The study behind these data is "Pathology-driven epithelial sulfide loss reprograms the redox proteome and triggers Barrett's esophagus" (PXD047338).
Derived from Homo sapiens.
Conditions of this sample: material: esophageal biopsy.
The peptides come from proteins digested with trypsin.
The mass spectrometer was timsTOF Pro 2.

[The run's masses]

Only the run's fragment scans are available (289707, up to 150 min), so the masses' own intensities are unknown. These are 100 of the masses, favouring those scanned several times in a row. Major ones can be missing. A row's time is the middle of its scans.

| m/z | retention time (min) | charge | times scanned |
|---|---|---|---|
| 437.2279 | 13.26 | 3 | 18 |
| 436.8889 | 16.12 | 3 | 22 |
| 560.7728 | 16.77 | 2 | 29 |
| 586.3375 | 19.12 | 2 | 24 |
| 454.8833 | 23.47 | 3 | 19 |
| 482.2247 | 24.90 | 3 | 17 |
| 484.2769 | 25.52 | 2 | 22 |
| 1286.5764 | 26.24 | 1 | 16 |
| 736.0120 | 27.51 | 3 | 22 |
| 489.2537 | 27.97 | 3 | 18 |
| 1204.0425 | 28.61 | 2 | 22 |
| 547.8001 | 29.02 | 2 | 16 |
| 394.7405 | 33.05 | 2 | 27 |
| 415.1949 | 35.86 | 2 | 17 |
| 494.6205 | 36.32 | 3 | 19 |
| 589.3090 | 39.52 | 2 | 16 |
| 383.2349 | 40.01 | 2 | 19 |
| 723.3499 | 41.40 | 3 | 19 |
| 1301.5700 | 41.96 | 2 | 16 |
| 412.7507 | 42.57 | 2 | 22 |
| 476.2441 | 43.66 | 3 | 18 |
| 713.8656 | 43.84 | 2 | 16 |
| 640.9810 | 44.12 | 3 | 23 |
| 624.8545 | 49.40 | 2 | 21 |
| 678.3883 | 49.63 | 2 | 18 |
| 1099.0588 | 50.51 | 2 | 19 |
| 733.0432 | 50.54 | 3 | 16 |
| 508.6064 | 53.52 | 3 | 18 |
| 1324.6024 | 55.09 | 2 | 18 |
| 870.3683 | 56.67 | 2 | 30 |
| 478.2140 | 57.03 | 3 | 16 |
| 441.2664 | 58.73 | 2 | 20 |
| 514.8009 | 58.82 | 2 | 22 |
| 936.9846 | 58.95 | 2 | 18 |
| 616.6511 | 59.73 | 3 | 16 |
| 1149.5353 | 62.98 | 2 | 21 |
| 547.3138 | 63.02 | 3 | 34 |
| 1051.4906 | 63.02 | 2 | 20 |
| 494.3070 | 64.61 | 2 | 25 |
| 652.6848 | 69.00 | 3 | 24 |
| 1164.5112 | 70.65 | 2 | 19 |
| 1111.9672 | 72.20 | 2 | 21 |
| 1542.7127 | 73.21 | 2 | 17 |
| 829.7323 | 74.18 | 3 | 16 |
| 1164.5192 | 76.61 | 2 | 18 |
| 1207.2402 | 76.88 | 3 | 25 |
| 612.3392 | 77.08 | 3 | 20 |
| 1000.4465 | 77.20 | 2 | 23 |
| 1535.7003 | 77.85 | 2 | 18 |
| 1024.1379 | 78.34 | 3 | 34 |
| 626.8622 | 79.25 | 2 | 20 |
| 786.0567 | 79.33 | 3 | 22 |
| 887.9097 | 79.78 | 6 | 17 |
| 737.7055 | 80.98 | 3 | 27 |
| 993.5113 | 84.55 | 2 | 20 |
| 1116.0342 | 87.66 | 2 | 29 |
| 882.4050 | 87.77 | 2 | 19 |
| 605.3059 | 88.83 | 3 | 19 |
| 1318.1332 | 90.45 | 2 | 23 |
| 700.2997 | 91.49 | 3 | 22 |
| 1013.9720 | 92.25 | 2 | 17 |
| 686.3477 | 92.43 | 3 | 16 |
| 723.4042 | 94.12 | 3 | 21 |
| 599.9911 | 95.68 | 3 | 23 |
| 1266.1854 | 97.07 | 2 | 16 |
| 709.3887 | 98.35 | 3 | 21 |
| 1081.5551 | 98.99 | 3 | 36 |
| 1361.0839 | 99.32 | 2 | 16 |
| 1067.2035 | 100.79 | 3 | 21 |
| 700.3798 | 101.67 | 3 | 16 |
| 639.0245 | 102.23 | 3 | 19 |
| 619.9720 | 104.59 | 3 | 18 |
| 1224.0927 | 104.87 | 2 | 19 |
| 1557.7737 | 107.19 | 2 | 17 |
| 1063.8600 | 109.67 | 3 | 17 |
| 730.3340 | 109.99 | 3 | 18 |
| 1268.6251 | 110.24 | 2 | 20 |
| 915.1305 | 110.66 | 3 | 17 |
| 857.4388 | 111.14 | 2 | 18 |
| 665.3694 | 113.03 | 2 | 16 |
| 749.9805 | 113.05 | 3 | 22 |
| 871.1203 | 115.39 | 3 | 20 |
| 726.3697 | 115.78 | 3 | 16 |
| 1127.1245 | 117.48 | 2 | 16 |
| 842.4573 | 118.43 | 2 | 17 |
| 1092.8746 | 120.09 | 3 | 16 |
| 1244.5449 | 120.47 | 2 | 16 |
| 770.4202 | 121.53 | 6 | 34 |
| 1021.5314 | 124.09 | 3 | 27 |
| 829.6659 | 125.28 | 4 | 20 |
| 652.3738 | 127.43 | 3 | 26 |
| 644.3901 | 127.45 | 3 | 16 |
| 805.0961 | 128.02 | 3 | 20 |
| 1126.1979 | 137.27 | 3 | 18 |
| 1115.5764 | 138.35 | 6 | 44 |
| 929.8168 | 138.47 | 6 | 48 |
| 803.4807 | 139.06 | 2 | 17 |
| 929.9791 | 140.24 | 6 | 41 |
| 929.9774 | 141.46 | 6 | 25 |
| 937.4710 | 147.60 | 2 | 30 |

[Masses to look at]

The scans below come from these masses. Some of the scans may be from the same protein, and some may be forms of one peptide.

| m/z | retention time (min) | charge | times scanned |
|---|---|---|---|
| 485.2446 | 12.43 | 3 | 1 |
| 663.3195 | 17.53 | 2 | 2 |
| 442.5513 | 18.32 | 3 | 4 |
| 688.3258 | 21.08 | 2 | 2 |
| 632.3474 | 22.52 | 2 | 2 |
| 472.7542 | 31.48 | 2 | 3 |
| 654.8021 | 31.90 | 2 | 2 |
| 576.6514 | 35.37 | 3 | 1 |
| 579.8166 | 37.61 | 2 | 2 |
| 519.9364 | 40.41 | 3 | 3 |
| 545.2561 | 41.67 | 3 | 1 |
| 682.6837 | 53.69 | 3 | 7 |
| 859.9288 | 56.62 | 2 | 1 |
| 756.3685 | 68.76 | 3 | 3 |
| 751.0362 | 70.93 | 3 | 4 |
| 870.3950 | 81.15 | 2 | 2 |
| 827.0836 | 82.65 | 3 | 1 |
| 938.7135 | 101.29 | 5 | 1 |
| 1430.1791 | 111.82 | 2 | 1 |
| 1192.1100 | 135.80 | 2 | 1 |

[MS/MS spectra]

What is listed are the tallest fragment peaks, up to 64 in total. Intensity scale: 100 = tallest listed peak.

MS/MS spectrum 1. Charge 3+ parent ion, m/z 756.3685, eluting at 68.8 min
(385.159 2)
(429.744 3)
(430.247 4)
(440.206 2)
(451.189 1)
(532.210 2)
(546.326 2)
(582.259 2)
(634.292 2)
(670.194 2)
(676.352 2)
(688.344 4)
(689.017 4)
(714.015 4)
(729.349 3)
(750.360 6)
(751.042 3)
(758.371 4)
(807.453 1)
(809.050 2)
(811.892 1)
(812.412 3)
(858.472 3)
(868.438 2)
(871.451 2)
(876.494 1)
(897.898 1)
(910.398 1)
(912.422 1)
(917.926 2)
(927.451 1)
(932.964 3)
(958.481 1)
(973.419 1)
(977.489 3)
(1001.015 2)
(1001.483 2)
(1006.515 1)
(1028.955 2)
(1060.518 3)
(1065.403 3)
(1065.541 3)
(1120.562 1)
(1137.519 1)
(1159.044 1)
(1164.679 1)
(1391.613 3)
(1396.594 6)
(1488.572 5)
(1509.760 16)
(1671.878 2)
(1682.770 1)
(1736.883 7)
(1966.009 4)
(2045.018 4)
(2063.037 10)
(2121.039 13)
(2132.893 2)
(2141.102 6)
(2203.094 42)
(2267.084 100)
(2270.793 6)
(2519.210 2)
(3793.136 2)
Ions assigned:
ion	m/z
b4-H2O	385.159
b5	532.210
y5	546.326
y10^2	634.292
y17^3	688.344
p-H2O^3	750.360
b7	758.371
b8-CH4SO	807.453
y13^2	811.892
y14^2	868.438
b8	871.451
y15^2	932.964
y8-NH3	958.481
y18^2	1060.518
y16	1966.009
y17-H2O	2045.018
y17	2063.037
p	2267.084
Interpretation: M[+15.9949]GPTELLIEM[+31.9898]EDWKGDKVK
ID confidence: unlikely
Next best: M[+15.9949]GPTELLIEMEDW[+31.9898]KGDKVK (unlikely)
Same sequence; the site is what is uncertain.

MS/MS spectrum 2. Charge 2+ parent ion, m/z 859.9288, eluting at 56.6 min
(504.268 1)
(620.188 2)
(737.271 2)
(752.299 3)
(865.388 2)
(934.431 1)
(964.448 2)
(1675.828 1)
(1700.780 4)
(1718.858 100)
Ions assigned:
ion	m/z
y4	504.268
y8	934.431
p	1718.858
Interpretation: TAQSGALRDVSEELSR
ID confidence: possible
Next best: none found

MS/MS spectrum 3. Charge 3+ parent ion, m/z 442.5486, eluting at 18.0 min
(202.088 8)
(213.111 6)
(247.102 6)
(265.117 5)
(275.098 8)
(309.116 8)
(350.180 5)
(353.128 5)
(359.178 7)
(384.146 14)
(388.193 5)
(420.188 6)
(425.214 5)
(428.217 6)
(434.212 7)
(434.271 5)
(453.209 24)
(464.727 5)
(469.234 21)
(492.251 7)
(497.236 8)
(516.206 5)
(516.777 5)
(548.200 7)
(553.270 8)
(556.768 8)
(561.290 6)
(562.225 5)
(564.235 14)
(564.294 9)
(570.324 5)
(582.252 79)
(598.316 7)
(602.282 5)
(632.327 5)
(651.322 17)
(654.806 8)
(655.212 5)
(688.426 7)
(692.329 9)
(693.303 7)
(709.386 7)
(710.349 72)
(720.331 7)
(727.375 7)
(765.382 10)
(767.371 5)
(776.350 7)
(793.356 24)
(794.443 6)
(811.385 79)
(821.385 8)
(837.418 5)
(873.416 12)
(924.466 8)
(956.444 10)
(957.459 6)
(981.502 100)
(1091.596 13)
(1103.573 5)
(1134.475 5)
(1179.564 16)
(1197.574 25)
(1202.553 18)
Ions assigned:
ion	m/z
b4-H2O	384.146
b8-H2O^2	428.217
y3	453.209
b5-H2O	497.236
y4-H2O	564.235
y4	582.252
y5-H2O	692.329
y5	710.349
b7-NH3	727.375
y6	811.385
b8	873.416
y7	924.466
y8	981.502
b10-NH3	1134.475
y10-H2O	1179.564
y10	1197.574
Interpretation: QSEGLTKEYDR
ID confidence: confident
Next best: none found

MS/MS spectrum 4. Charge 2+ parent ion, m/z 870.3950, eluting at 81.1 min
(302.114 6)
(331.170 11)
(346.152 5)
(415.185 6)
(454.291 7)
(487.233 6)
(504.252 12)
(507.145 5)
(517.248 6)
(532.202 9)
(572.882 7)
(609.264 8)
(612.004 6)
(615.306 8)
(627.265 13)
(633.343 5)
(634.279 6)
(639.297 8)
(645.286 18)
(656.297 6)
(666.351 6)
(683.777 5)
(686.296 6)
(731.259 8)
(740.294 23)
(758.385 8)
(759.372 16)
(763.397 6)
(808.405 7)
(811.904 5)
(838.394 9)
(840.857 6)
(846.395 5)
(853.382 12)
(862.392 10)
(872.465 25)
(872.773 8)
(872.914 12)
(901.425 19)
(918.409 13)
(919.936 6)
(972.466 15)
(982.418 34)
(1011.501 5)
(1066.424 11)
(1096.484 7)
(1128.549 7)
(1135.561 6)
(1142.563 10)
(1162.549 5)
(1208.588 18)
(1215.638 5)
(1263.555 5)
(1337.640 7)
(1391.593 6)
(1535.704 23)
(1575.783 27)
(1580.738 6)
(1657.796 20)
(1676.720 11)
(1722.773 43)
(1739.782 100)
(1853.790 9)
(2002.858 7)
Ions assigned:
ion	m/z
b3	302.114
b5	532.202
b6	645.286
y5	740.294
b7	758.385
y12-H2O^2	759.372
p-CH4SO^2	838.394
y7	982.418
y9	1208.588
y10	1337.640
y12	1535.704
p	1739.782
Interpretation: M[+15.9949]GPTELLIEMEDW[+31.9898]K
ID confidence: possible
Next best: M[+15.9949]GPTELLIEM[+31.9898]EDWK (unlikely); MGP[+15.9949]TELLIEMEDW[+31.9898]K (unlikely)
Same sequence; the site is what is uncertain.

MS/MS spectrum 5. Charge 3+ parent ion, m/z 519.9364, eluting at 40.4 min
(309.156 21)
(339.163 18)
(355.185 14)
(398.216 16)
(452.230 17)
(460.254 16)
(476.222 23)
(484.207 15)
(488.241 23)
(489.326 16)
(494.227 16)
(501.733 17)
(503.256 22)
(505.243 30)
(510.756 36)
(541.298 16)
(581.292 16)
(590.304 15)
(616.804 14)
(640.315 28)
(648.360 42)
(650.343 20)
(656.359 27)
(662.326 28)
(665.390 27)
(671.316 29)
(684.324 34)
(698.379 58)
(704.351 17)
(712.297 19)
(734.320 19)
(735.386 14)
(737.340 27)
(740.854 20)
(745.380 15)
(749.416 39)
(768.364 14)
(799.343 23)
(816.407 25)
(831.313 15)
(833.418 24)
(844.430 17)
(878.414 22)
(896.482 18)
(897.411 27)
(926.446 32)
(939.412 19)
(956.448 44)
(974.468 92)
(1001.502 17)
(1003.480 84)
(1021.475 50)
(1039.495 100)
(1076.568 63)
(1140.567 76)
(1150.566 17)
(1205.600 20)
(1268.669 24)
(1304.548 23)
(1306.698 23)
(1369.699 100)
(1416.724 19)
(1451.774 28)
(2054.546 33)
Ions assigned:
ion	m/z
y5	648.360
b6	662.326
b7-CH4SO	745.380
y6	749.416
y7	896.482
b9-H2O	1039.495
y9-CH4SO	1076.568
y9	1140.567
y10	1268.669
y11	1369.699
Interpretation: STTKPM[+15.9949]FTFKEPK
ID confidence: confident
Next best: none found

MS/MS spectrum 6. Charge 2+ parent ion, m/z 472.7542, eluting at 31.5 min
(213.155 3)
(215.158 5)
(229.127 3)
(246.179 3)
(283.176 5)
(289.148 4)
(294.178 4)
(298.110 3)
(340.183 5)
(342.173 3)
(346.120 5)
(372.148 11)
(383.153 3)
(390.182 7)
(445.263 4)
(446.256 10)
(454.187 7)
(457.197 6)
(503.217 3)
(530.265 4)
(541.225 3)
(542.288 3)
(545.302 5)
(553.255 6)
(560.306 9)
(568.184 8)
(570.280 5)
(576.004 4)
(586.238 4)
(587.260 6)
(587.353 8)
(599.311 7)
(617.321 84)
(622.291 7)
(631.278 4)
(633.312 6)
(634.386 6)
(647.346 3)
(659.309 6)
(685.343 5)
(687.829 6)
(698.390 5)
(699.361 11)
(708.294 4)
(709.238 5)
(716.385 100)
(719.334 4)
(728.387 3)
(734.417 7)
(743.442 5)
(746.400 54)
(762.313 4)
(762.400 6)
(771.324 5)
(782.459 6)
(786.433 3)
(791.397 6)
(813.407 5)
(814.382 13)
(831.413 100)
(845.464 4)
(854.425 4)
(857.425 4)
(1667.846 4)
Ions assigned:
ion	m/z
y2	246.179
internal VGNA	342.173
internal GNAE	372.148
y4	446.256
y5-H2O	542.288
b6-NH3	553.255
y5	560.306
b6	570.280
y6-H2O	599.311
y6	617.321
y7-NH3	699.361
y7	716.385
y8-H2O	813.407
y8-NH3	814.382
y8	831.413
Interpretation: LDVGNAEVK
ID confidence: confident
Next best: none found

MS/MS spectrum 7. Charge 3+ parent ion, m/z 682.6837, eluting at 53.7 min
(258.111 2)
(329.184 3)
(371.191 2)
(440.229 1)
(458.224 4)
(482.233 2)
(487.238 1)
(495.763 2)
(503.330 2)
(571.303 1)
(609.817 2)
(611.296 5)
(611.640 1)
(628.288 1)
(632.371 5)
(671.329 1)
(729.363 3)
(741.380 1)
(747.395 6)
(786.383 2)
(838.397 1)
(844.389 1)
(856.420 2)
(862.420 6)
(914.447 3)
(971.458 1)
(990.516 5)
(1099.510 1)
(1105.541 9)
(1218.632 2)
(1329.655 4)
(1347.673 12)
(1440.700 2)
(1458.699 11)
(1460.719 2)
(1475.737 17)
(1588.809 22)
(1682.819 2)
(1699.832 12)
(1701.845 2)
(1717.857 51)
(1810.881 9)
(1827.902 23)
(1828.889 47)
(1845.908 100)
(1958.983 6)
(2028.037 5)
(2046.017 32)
Ions assigned:
ion	m/z
b3	329.184
internal IQE	371.191
b4	458.224
y8^2	495.763
y4	503.330
b5	571.303
y10^2	609.817
y5	632.371
y12-H2O^2	729.363
y6	747.395
y7	862.420
y15-H2O^2	914.447
y8	990.516
y9	1105.541
y10	1218.632
y11-H2O	1329.655
y11	1347.673
y12-NH3	1458.699
y12	1475.737
y13	1588.809
y14-H2O	1699.832
y14	1717.857
y15-H2O	1827.902
y15-NH3	1828.889
y15	1845.908
y16	1958.983
p	2046.017
Interpretation: SIQEIQELDKDDESLRK
ID confidence: confident
Next best: none found

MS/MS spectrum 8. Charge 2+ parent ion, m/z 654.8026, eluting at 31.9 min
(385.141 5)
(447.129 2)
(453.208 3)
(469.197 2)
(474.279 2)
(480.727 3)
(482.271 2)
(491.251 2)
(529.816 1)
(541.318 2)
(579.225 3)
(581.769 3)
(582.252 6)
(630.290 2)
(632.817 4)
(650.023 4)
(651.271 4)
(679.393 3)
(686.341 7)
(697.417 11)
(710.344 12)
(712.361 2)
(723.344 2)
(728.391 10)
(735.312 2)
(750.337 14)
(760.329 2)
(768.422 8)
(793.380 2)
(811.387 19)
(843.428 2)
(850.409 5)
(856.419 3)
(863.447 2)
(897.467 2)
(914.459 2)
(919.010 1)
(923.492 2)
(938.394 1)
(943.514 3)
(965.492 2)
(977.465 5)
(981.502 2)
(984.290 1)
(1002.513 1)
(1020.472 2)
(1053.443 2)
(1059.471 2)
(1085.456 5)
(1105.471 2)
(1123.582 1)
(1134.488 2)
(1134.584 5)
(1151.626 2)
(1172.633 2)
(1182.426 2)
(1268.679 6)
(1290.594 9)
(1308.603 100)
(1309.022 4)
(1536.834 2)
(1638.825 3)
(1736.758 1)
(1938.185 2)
Compared with scan 3, this peptide measures about 17.03 Da lighter. The peaks in common include scan 3's y3, y4, y5, y6 and y8.
Ions assigned:
ion	m/z
b4	385.141
y3	453.208
y8^2	491.251
y4	582.252
y5	710.344
y6-H2O	793.380
y6	811.387
b8	856.419
y8	981.502
b10	1134.488
p	1308.603
Interpretation: [-17.0265]-QSEGLTKEYDR
ID confidence: confident
Next best: none found

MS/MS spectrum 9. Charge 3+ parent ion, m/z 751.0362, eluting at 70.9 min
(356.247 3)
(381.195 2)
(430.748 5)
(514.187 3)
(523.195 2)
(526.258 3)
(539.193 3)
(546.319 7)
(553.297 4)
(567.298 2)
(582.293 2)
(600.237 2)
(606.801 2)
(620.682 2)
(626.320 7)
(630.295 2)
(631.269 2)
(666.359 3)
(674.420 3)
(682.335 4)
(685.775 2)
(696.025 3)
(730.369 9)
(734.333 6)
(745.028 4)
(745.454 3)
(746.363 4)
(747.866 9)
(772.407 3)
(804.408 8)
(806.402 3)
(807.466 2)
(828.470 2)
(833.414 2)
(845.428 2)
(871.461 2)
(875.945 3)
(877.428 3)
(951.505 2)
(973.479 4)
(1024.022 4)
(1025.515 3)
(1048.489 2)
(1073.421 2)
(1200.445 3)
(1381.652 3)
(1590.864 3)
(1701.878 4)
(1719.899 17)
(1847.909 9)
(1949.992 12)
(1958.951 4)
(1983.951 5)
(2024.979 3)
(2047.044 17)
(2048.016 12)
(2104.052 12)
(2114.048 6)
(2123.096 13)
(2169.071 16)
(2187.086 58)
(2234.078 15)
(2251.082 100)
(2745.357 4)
Ions assigned:
ion	m/z
y7^2	430.748
y5	546.319
y6	674.420
p-H2O^3	745.028
b8-CH4SO	807.466
b8	871.461
y17^2	1024.022
y14-H2O	1701.878
y14	1719.899
y16	1949.992
y17	2047.044
y18	2104.052
Interpretation: M[+15.9949]GPTELLIEM[+15.9949]EDWKGDKVK
ID confidence: probable
Next best: none found

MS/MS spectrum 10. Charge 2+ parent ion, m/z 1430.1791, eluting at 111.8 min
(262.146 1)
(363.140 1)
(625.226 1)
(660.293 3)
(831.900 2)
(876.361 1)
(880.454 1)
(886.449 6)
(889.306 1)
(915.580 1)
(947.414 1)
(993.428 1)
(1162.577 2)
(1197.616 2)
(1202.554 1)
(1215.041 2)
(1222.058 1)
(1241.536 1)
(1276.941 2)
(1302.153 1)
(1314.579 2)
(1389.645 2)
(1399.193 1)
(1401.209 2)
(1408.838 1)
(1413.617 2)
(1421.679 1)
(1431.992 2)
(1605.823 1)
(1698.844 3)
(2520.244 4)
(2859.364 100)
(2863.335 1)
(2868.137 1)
Ions assigned:
ion	m/z
y2	262.146
b3	363.140
b6	660.293
y8	886.449
b9	993.428
b12-NH3	1241.536
p-NH3^2	1421.679
y16	1698.844
p	2859.364
Interpretation: NM[+15.9949]TSPIADFPAPPPYSAVTPPPDAFSR
ID confidence: possible
Next best: none found

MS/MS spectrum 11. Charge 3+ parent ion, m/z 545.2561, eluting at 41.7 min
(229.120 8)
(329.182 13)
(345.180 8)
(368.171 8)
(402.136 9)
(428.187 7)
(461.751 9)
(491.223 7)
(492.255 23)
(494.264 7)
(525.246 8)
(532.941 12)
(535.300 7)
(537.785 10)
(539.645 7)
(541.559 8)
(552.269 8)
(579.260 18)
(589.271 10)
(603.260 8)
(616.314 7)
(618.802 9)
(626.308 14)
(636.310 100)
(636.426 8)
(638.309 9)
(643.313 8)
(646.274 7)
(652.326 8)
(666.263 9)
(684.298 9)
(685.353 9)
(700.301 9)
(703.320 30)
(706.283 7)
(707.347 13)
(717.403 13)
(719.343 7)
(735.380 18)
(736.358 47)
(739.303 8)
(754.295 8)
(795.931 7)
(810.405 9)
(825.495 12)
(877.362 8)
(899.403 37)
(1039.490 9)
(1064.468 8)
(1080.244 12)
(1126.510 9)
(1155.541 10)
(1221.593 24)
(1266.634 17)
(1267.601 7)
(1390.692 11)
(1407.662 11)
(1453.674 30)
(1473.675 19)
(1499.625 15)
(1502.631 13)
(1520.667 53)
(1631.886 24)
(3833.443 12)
Ions assigned:
ion	m/z
b2	229.120
b8-NH3^2	491.223
y4	492.255
y6	636.310
y12^2	703.320
y7	735.380
b6	736.358
y13-H2O	1502.631
y13	1520.667
Interpretation: IDKTDYM[+31.9898]VGSYGPR
ID confidence: possible
Next best: none found

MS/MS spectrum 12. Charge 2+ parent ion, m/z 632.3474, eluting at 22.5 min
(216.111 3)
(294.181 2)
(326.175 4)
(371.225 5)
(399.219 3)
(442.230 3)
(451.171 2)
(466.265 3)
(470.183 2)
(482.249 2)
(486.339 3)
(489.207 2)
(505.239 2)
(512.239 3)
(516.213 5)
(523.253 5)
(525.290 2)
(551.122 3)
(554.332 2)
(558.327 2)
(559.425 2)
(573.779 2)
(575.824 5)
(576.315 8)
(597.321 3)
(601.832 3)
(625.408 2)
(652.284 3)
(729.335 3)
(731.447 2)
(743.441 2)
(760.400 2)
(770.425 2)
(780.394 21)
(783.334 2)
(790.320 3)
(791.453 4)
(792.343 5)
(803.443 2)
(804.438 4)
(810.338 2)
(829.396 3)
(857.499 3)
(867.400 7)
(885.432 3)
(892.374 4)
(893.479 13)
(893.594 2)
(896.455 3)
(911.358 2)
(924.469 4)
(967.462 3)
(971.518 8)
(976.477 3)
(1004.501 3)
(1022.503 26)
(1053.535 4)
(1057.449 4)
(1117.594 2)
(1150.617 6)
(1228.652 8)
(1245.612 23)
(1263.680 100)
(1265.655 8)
Ions assigned:
ion	m/z
y2	294.181
b3	371.225
y4-H2O	505.239
y4	523.253
y5	652.284
y6	780.394
y7	893.479
y8-H2O	1004.501
y8	1022.503
b9	1117.594
y9	1150.617
Interpretation: IKEIKENDFK
ID confidence: confident
Next best: none found

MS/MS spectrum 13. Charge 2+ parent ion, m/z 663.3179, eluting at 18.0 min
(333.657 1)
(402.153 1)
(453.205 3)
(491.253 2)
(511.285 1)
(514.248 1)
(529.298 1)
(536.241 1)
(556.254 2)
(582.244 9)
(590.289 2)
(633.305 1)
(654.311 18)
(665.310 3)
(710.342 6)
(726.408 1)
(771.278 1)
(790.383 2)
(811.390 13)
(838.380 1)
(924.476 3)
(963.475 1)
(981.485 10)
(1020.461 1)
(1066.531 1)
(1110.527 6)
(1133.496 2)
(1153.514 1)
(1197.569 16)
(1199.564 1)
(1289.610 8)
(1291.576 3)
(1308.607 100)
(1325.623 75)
Same neutral mass as scan 3, in a different charge state and at about the same time. Shared peaks include that scan's y3, y4, y5, y6, y7, y8 and y10.
Ions assigned:
ion	m/z
b4	402.153
y3	453.205
y8^2	491.253
y4	582.244
y10-H2O^2	590.289
p-H2O^2	654.311
y5	710.342
y6	811.390
y7	924.476
y8-H2O	963.475
y8	981.485
y9	1110.527
b10-H2O	1133.496
y10	1197.569
p	1325.623
Interpretation: QSEGLTKEYDR
ID confidence: confident
Next best: none found

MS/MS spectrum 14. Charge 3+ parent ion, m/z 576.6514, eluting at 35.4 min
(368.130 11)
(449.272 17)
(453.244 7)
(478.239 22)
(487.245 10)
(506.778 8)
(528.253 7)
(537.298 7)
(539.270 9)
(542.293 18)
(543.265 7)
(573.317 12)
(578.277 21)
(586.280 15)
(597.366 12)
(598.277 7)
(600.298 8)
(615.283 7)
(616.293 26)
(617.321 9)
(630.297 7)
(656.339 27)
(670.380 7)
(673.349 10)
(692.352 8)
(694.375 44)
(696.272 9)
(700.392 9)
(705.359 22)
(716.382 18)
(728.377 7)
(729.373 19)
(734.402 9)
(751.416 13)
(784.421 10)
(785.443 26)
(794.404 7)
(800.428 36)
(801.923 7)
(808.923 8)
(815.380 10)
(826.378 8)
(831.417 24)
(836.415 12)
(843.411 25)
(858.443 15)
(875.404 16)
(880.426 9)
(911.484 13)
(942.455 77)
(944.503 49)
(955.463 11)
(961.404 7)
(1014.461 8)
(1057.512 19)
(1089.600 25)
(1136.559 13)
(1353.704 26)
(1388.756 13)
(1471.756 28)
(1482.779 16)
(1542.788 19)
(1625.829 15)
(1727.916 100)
Compared with scan 6, the neutral mass is about 783.44 Da heavier. The peaks in common include that scan's y6, y7 and y8. Shifted by that mass: that scan's b6 to 1353.704 (b15 here).
Ions assigned:
ion	m/z
b11^2	506.778
b6	542.293
y6-NH3	600.298
y6	617.321
b8	656.339
y14-NH3^2	692.352
y7	716.382
b9	784.421
y17^2	800.428
y8	831.417
y9	944.503
b15	1353.704
y15	1471.756
b16	1482.779
y16	1542.788
p	1727.916
Interpretation: KGAAVDGGKLDVGNAEVK
ID confidence: probable
Next best: none found

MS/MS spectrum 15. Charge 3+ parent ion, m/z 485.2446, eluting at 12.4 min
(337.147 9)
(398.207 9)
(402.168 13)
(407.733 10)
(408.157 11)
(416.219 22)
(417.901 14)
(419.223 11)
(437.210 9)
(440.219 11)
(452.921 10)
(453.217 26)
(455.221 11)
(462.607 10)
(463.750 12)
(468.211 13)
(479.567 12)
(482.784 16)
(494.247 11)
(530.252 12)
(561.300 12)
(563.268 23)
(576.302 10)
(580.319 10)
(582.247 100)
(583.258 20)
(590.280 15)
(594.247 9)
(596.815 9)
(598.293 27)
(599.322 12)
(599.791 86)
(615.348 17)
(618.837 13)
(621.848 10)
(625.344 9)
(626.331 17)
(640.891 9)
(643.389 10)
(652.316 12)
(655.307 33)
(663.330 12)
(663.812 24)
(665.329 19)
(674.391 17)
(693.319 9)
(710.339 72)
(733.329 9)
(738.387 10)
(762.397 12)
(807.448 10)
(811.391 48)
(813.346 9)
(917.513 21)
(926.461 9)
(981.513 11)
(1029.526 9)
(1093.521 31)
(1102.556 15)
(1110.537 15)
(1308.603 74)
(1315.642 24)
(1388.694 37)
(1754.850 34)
Compared with scan 3, this peptide measures about 128.09 Da heavier. Recurring here: scan 3's y3, y4, y5, y6 and y8.
Ions assigned:
ion	m/z
y3	453.217
b4-H2O	455.221
p-NH3^3	479.567
b5	530.252
y4	582.247
y10-H2O^2	590.280
y11^2	663.330
y5-NH3	693.319
y5	710.339
y6	811.391
y8	981.513
y9-NH3	1093.521
y9	1110.537
y11-NH3	1308.603
Interpretation: KQSEGLTKEYDR
ID confidence: confident
Next best: none found

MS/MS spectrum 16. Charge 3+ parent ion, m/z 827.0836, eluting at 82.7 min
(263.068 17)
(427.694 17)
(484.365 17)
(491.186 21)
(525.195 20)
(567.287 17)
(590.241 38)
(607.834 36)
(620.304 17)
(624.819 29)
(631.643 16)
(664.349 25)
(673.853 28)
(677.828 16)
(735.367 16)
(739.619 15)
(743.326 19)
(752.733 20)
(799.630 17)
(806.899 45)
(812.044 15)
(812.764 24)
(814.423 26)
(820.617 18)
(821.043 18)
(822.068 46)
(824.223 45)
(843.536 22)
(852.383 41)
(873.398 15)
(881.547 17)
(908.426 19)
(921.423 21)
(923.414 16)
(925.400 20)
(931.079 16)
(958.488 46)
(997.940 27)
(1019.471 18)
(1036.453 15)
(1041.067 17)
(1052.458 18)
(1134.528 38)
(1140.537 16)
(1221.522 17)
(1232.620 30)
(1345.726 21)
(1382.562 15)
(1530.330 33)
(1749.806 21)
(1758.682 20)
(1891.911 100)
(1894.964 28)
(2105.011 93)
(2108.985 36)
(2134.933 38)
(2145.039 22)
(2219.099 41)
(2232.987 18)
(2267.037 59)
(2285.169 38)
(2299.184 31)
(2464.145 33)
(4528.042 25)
Ions assigned:
ion	m/z
b11^2	567.287
b13-H2O^2	664.349
y12^2	673.853
b16^2	814.423
y7	852.383
y8	923.414
y9-H2O	1019.471
y10	1134.528
b12	1232.620
b13	1345.726
y20-NH3	2108.985
Interpretation: KQPAGNYSLSSVLPNAPDM[+15.9949]AQFK
ID confidence: possible
Next best: none found

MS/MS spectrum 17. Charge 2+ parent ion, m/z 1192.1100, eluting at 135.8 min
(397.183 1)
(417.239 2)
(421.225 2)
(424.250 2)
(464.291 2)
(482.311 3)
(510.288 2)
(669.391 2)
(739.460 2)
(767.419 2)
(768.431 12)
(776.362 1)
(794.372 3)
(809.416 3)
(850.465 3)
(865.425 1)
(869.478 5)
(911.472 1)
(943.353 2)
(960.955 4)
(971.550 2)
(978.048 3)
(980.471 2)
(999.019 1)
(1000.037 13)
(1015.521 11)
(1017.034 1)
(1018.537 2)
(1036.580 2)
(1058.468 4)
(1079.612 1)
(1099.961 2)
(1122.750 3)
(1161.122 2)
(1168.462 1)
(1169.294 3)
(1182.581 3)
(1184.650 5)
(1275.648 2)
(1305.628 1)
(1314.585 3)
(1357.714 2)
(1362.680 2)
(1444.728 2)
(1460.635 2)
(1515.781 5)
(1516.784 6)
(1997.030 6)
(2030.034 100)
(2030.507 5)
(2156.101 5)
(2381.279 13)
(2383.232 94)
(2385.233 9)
Ions assigned:
ion	m/z
y3	417.239
b8	767.419
b9-H2O	850.465
y7	865.425
y8	980.471
y18^2	999.019
y11	1305.628
y18	1997.030
Interpretation: ETGVPGLLTPLPDLDGVYELER
ID confidence: probable
Next best: none found

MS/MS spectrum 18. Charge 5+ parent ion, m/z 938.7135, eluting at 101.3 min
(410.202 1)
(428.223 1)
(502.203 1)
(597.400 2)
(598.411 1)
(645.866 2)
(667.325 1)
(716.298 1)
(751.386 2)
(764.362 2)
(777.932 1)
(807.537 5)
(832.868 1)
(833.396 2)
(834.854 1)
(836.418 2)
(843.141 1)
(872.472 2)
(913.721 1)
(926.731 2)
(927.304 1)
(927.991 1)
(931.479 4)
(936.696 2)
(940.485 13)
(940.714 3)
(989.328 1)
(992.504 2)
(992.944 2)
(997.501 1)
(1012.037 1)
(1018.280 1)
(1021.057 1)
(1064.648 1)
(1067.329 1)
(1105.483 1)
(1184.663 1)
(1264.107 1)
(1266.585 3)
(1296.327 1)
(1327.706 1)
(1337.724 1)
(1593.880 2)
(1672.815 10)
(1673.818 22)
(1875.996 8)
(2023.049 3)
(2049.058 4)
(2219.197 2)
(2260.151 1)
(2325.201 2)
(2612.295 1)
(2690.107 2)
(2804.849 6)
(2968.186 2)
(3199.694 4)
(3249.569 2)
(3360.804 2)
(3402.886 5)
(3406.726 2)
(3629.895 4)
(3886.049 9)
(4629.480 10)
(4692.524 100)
Ions assigned: no ion series assigned
Interpretation: no peptide assigned

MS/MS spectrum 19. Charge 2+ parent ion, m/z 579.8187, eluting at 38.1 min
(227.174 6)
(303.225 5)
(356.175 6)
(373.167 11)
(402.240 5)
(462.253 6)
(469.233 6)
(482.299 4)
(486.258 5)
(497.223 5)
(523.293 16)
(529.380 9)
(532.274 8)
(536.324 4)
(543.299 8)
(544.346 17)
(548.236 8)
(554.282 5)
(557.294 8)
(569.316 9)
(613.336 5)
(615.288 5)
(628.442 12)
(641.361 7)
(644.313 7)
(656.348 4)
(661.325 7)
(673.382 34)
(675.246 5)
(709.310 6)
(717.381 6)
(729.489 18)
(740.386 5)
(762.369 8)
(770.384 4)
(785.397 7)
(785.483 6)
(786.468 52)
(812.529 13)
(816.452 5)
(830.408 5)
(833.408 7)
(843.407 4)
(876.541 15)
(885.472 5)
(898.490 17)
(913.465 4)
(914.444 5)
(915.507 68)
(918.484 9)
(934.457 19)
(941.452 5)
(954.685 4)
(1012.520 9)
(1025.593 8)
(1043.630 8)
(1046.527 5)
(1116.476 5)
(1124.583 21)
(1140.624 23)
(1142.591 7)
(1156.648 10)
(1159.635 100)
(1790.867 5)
Ions assigned:
ion	m/z
b3	373.167
b4-NH3	469.233
b4	486.258
y5	544.346
b5	615.288
y6-NH3	656.348
y6	673.382
b7	785.397
y7	786.468
y8-NH3	898.490
b8	913.465
y8	915.507
b9	1012.520
y9-H2O	1025.593
y9	1043.630
Interpretation: DKELEGLQVK
ID confidence: confident
Next best: none found

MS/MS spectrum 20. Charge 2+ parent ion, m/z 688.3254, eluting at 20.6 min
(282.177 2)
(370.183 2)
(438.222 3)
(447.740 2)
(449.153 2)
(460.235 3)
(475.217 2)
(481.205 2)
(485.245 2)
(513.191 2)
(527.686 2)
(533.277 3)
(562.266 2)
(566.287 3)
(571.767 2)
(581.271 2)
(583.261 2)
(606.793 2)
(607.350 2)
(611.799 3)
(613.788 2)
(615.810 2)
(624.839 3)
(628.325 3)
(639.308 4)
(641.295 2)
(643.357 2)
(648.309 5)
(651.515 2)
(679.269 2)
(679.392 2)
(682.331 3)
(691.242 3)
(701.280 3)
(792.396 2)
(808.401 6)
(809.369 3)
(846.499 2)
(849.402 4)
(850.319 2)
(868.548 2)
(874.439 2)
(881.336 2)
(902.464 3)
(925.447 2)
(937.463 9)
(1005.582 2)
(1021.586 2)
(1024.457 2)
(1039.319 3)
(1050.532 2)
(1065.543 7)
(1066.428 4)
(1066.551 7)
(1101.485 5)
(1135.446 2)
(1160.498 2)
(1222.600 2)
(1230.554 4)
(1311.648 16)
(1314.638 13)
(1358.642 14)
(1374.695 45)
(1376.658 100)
Ions assigned:
ion	m/z
y8^2	533.277
y4	566.287
y9^2	606.793
y6	808.401
y7	937.463
y8	1065.543
y8 iso1	1066.551
b8	1101.485
Interpretation: YM[+15.9949]KELEQYQK
ID confidence: probable
Next best: none found

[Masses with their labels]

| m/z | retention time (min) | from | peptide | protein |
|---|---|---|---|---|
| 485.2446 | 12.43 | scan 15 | KQSEGLTKEYDR | BCAP31 |
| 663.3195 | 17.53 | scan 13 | QSEGLTKEYDR | BCAP31 |
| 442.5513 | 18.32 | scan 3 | QSEGLTKEYDR | BCAP31 |
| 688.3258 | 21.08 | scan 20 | YM[+15.9949]KELEQYQK | HMG20A |
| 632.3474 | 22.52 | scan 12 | IKEIKENDFK | ASPN |
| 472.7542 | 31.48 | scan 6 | LDVGNAEVK | BCAP31 |
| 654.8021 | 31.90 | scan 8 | [-17.0265]-QSEGLTKEYDR | BCAP31 |
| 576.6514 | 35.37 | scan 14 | KGAAVDGGKLDVGNAEVK | BCAP31 |
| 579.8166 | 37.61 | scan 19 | DKELEGLQVK | TXLNA |
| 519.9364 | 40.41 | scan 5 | STTKPM[+15.9949]FTFKEPK | SYNPO2 |
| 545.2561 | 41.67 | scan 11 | IDKTDYM[+31.9898]VGSYGPR (only a guess) | ARHGDIA, if the peptide is right |
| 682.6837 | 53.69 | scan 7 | SIQEIQELDKDDESLRK | ARHGDIA |
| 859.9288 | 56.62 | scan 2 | TAQSGALRDVSEELSR (uncertain) | TXLNA, if the peptide is right |
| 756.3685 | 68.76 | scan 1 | M[+15.9949]GPTELLIEM[+31.9898]EDWKGDKVK (only a guess) | FGB, if the peptide is right |
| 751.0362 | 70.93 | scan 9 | M[+15.9949]GPTELLIEM[+15.9949]EDWKGDKVK | FGB |
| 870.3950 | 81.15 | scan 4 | M[+15.9949]GPTELLIEMEDW[+31.9898]K (site uncertain) | FGB |
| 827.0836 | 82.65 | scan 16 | KQPAGNYSLSSVLPNAPDM[+15.9949]AQFK (uncertain) | ARFGAP3, if the peptide is right |
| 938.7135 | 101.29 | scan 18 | unlabelled | - |
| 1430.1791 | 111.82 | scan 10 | NM[+15.9949]TSPIADFPAPPPYSAVTPPPDAFSR (uncertain) | SYNPO2, if the peptide is right |
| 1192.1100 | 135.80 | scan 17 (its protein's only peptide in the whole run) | ETGVPGLLTPLPDLDGVYELER | DPH2 (rests on one peptide) |

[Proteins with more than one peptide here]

- Scans 3, 6, 8, 13, 14 and 15: 4 peptides of B-cell receptor-associated protein 31 (BCAP31, P51572). These scans cover residues 159-176 and 214-225 of its 246 residues.
- Scans 4 and 9: 2 peptides of Fibrinogen beta chain (FGB, P02675). These scans cover residues 335-353 of its 491 residues. Scan 1 may belong here too.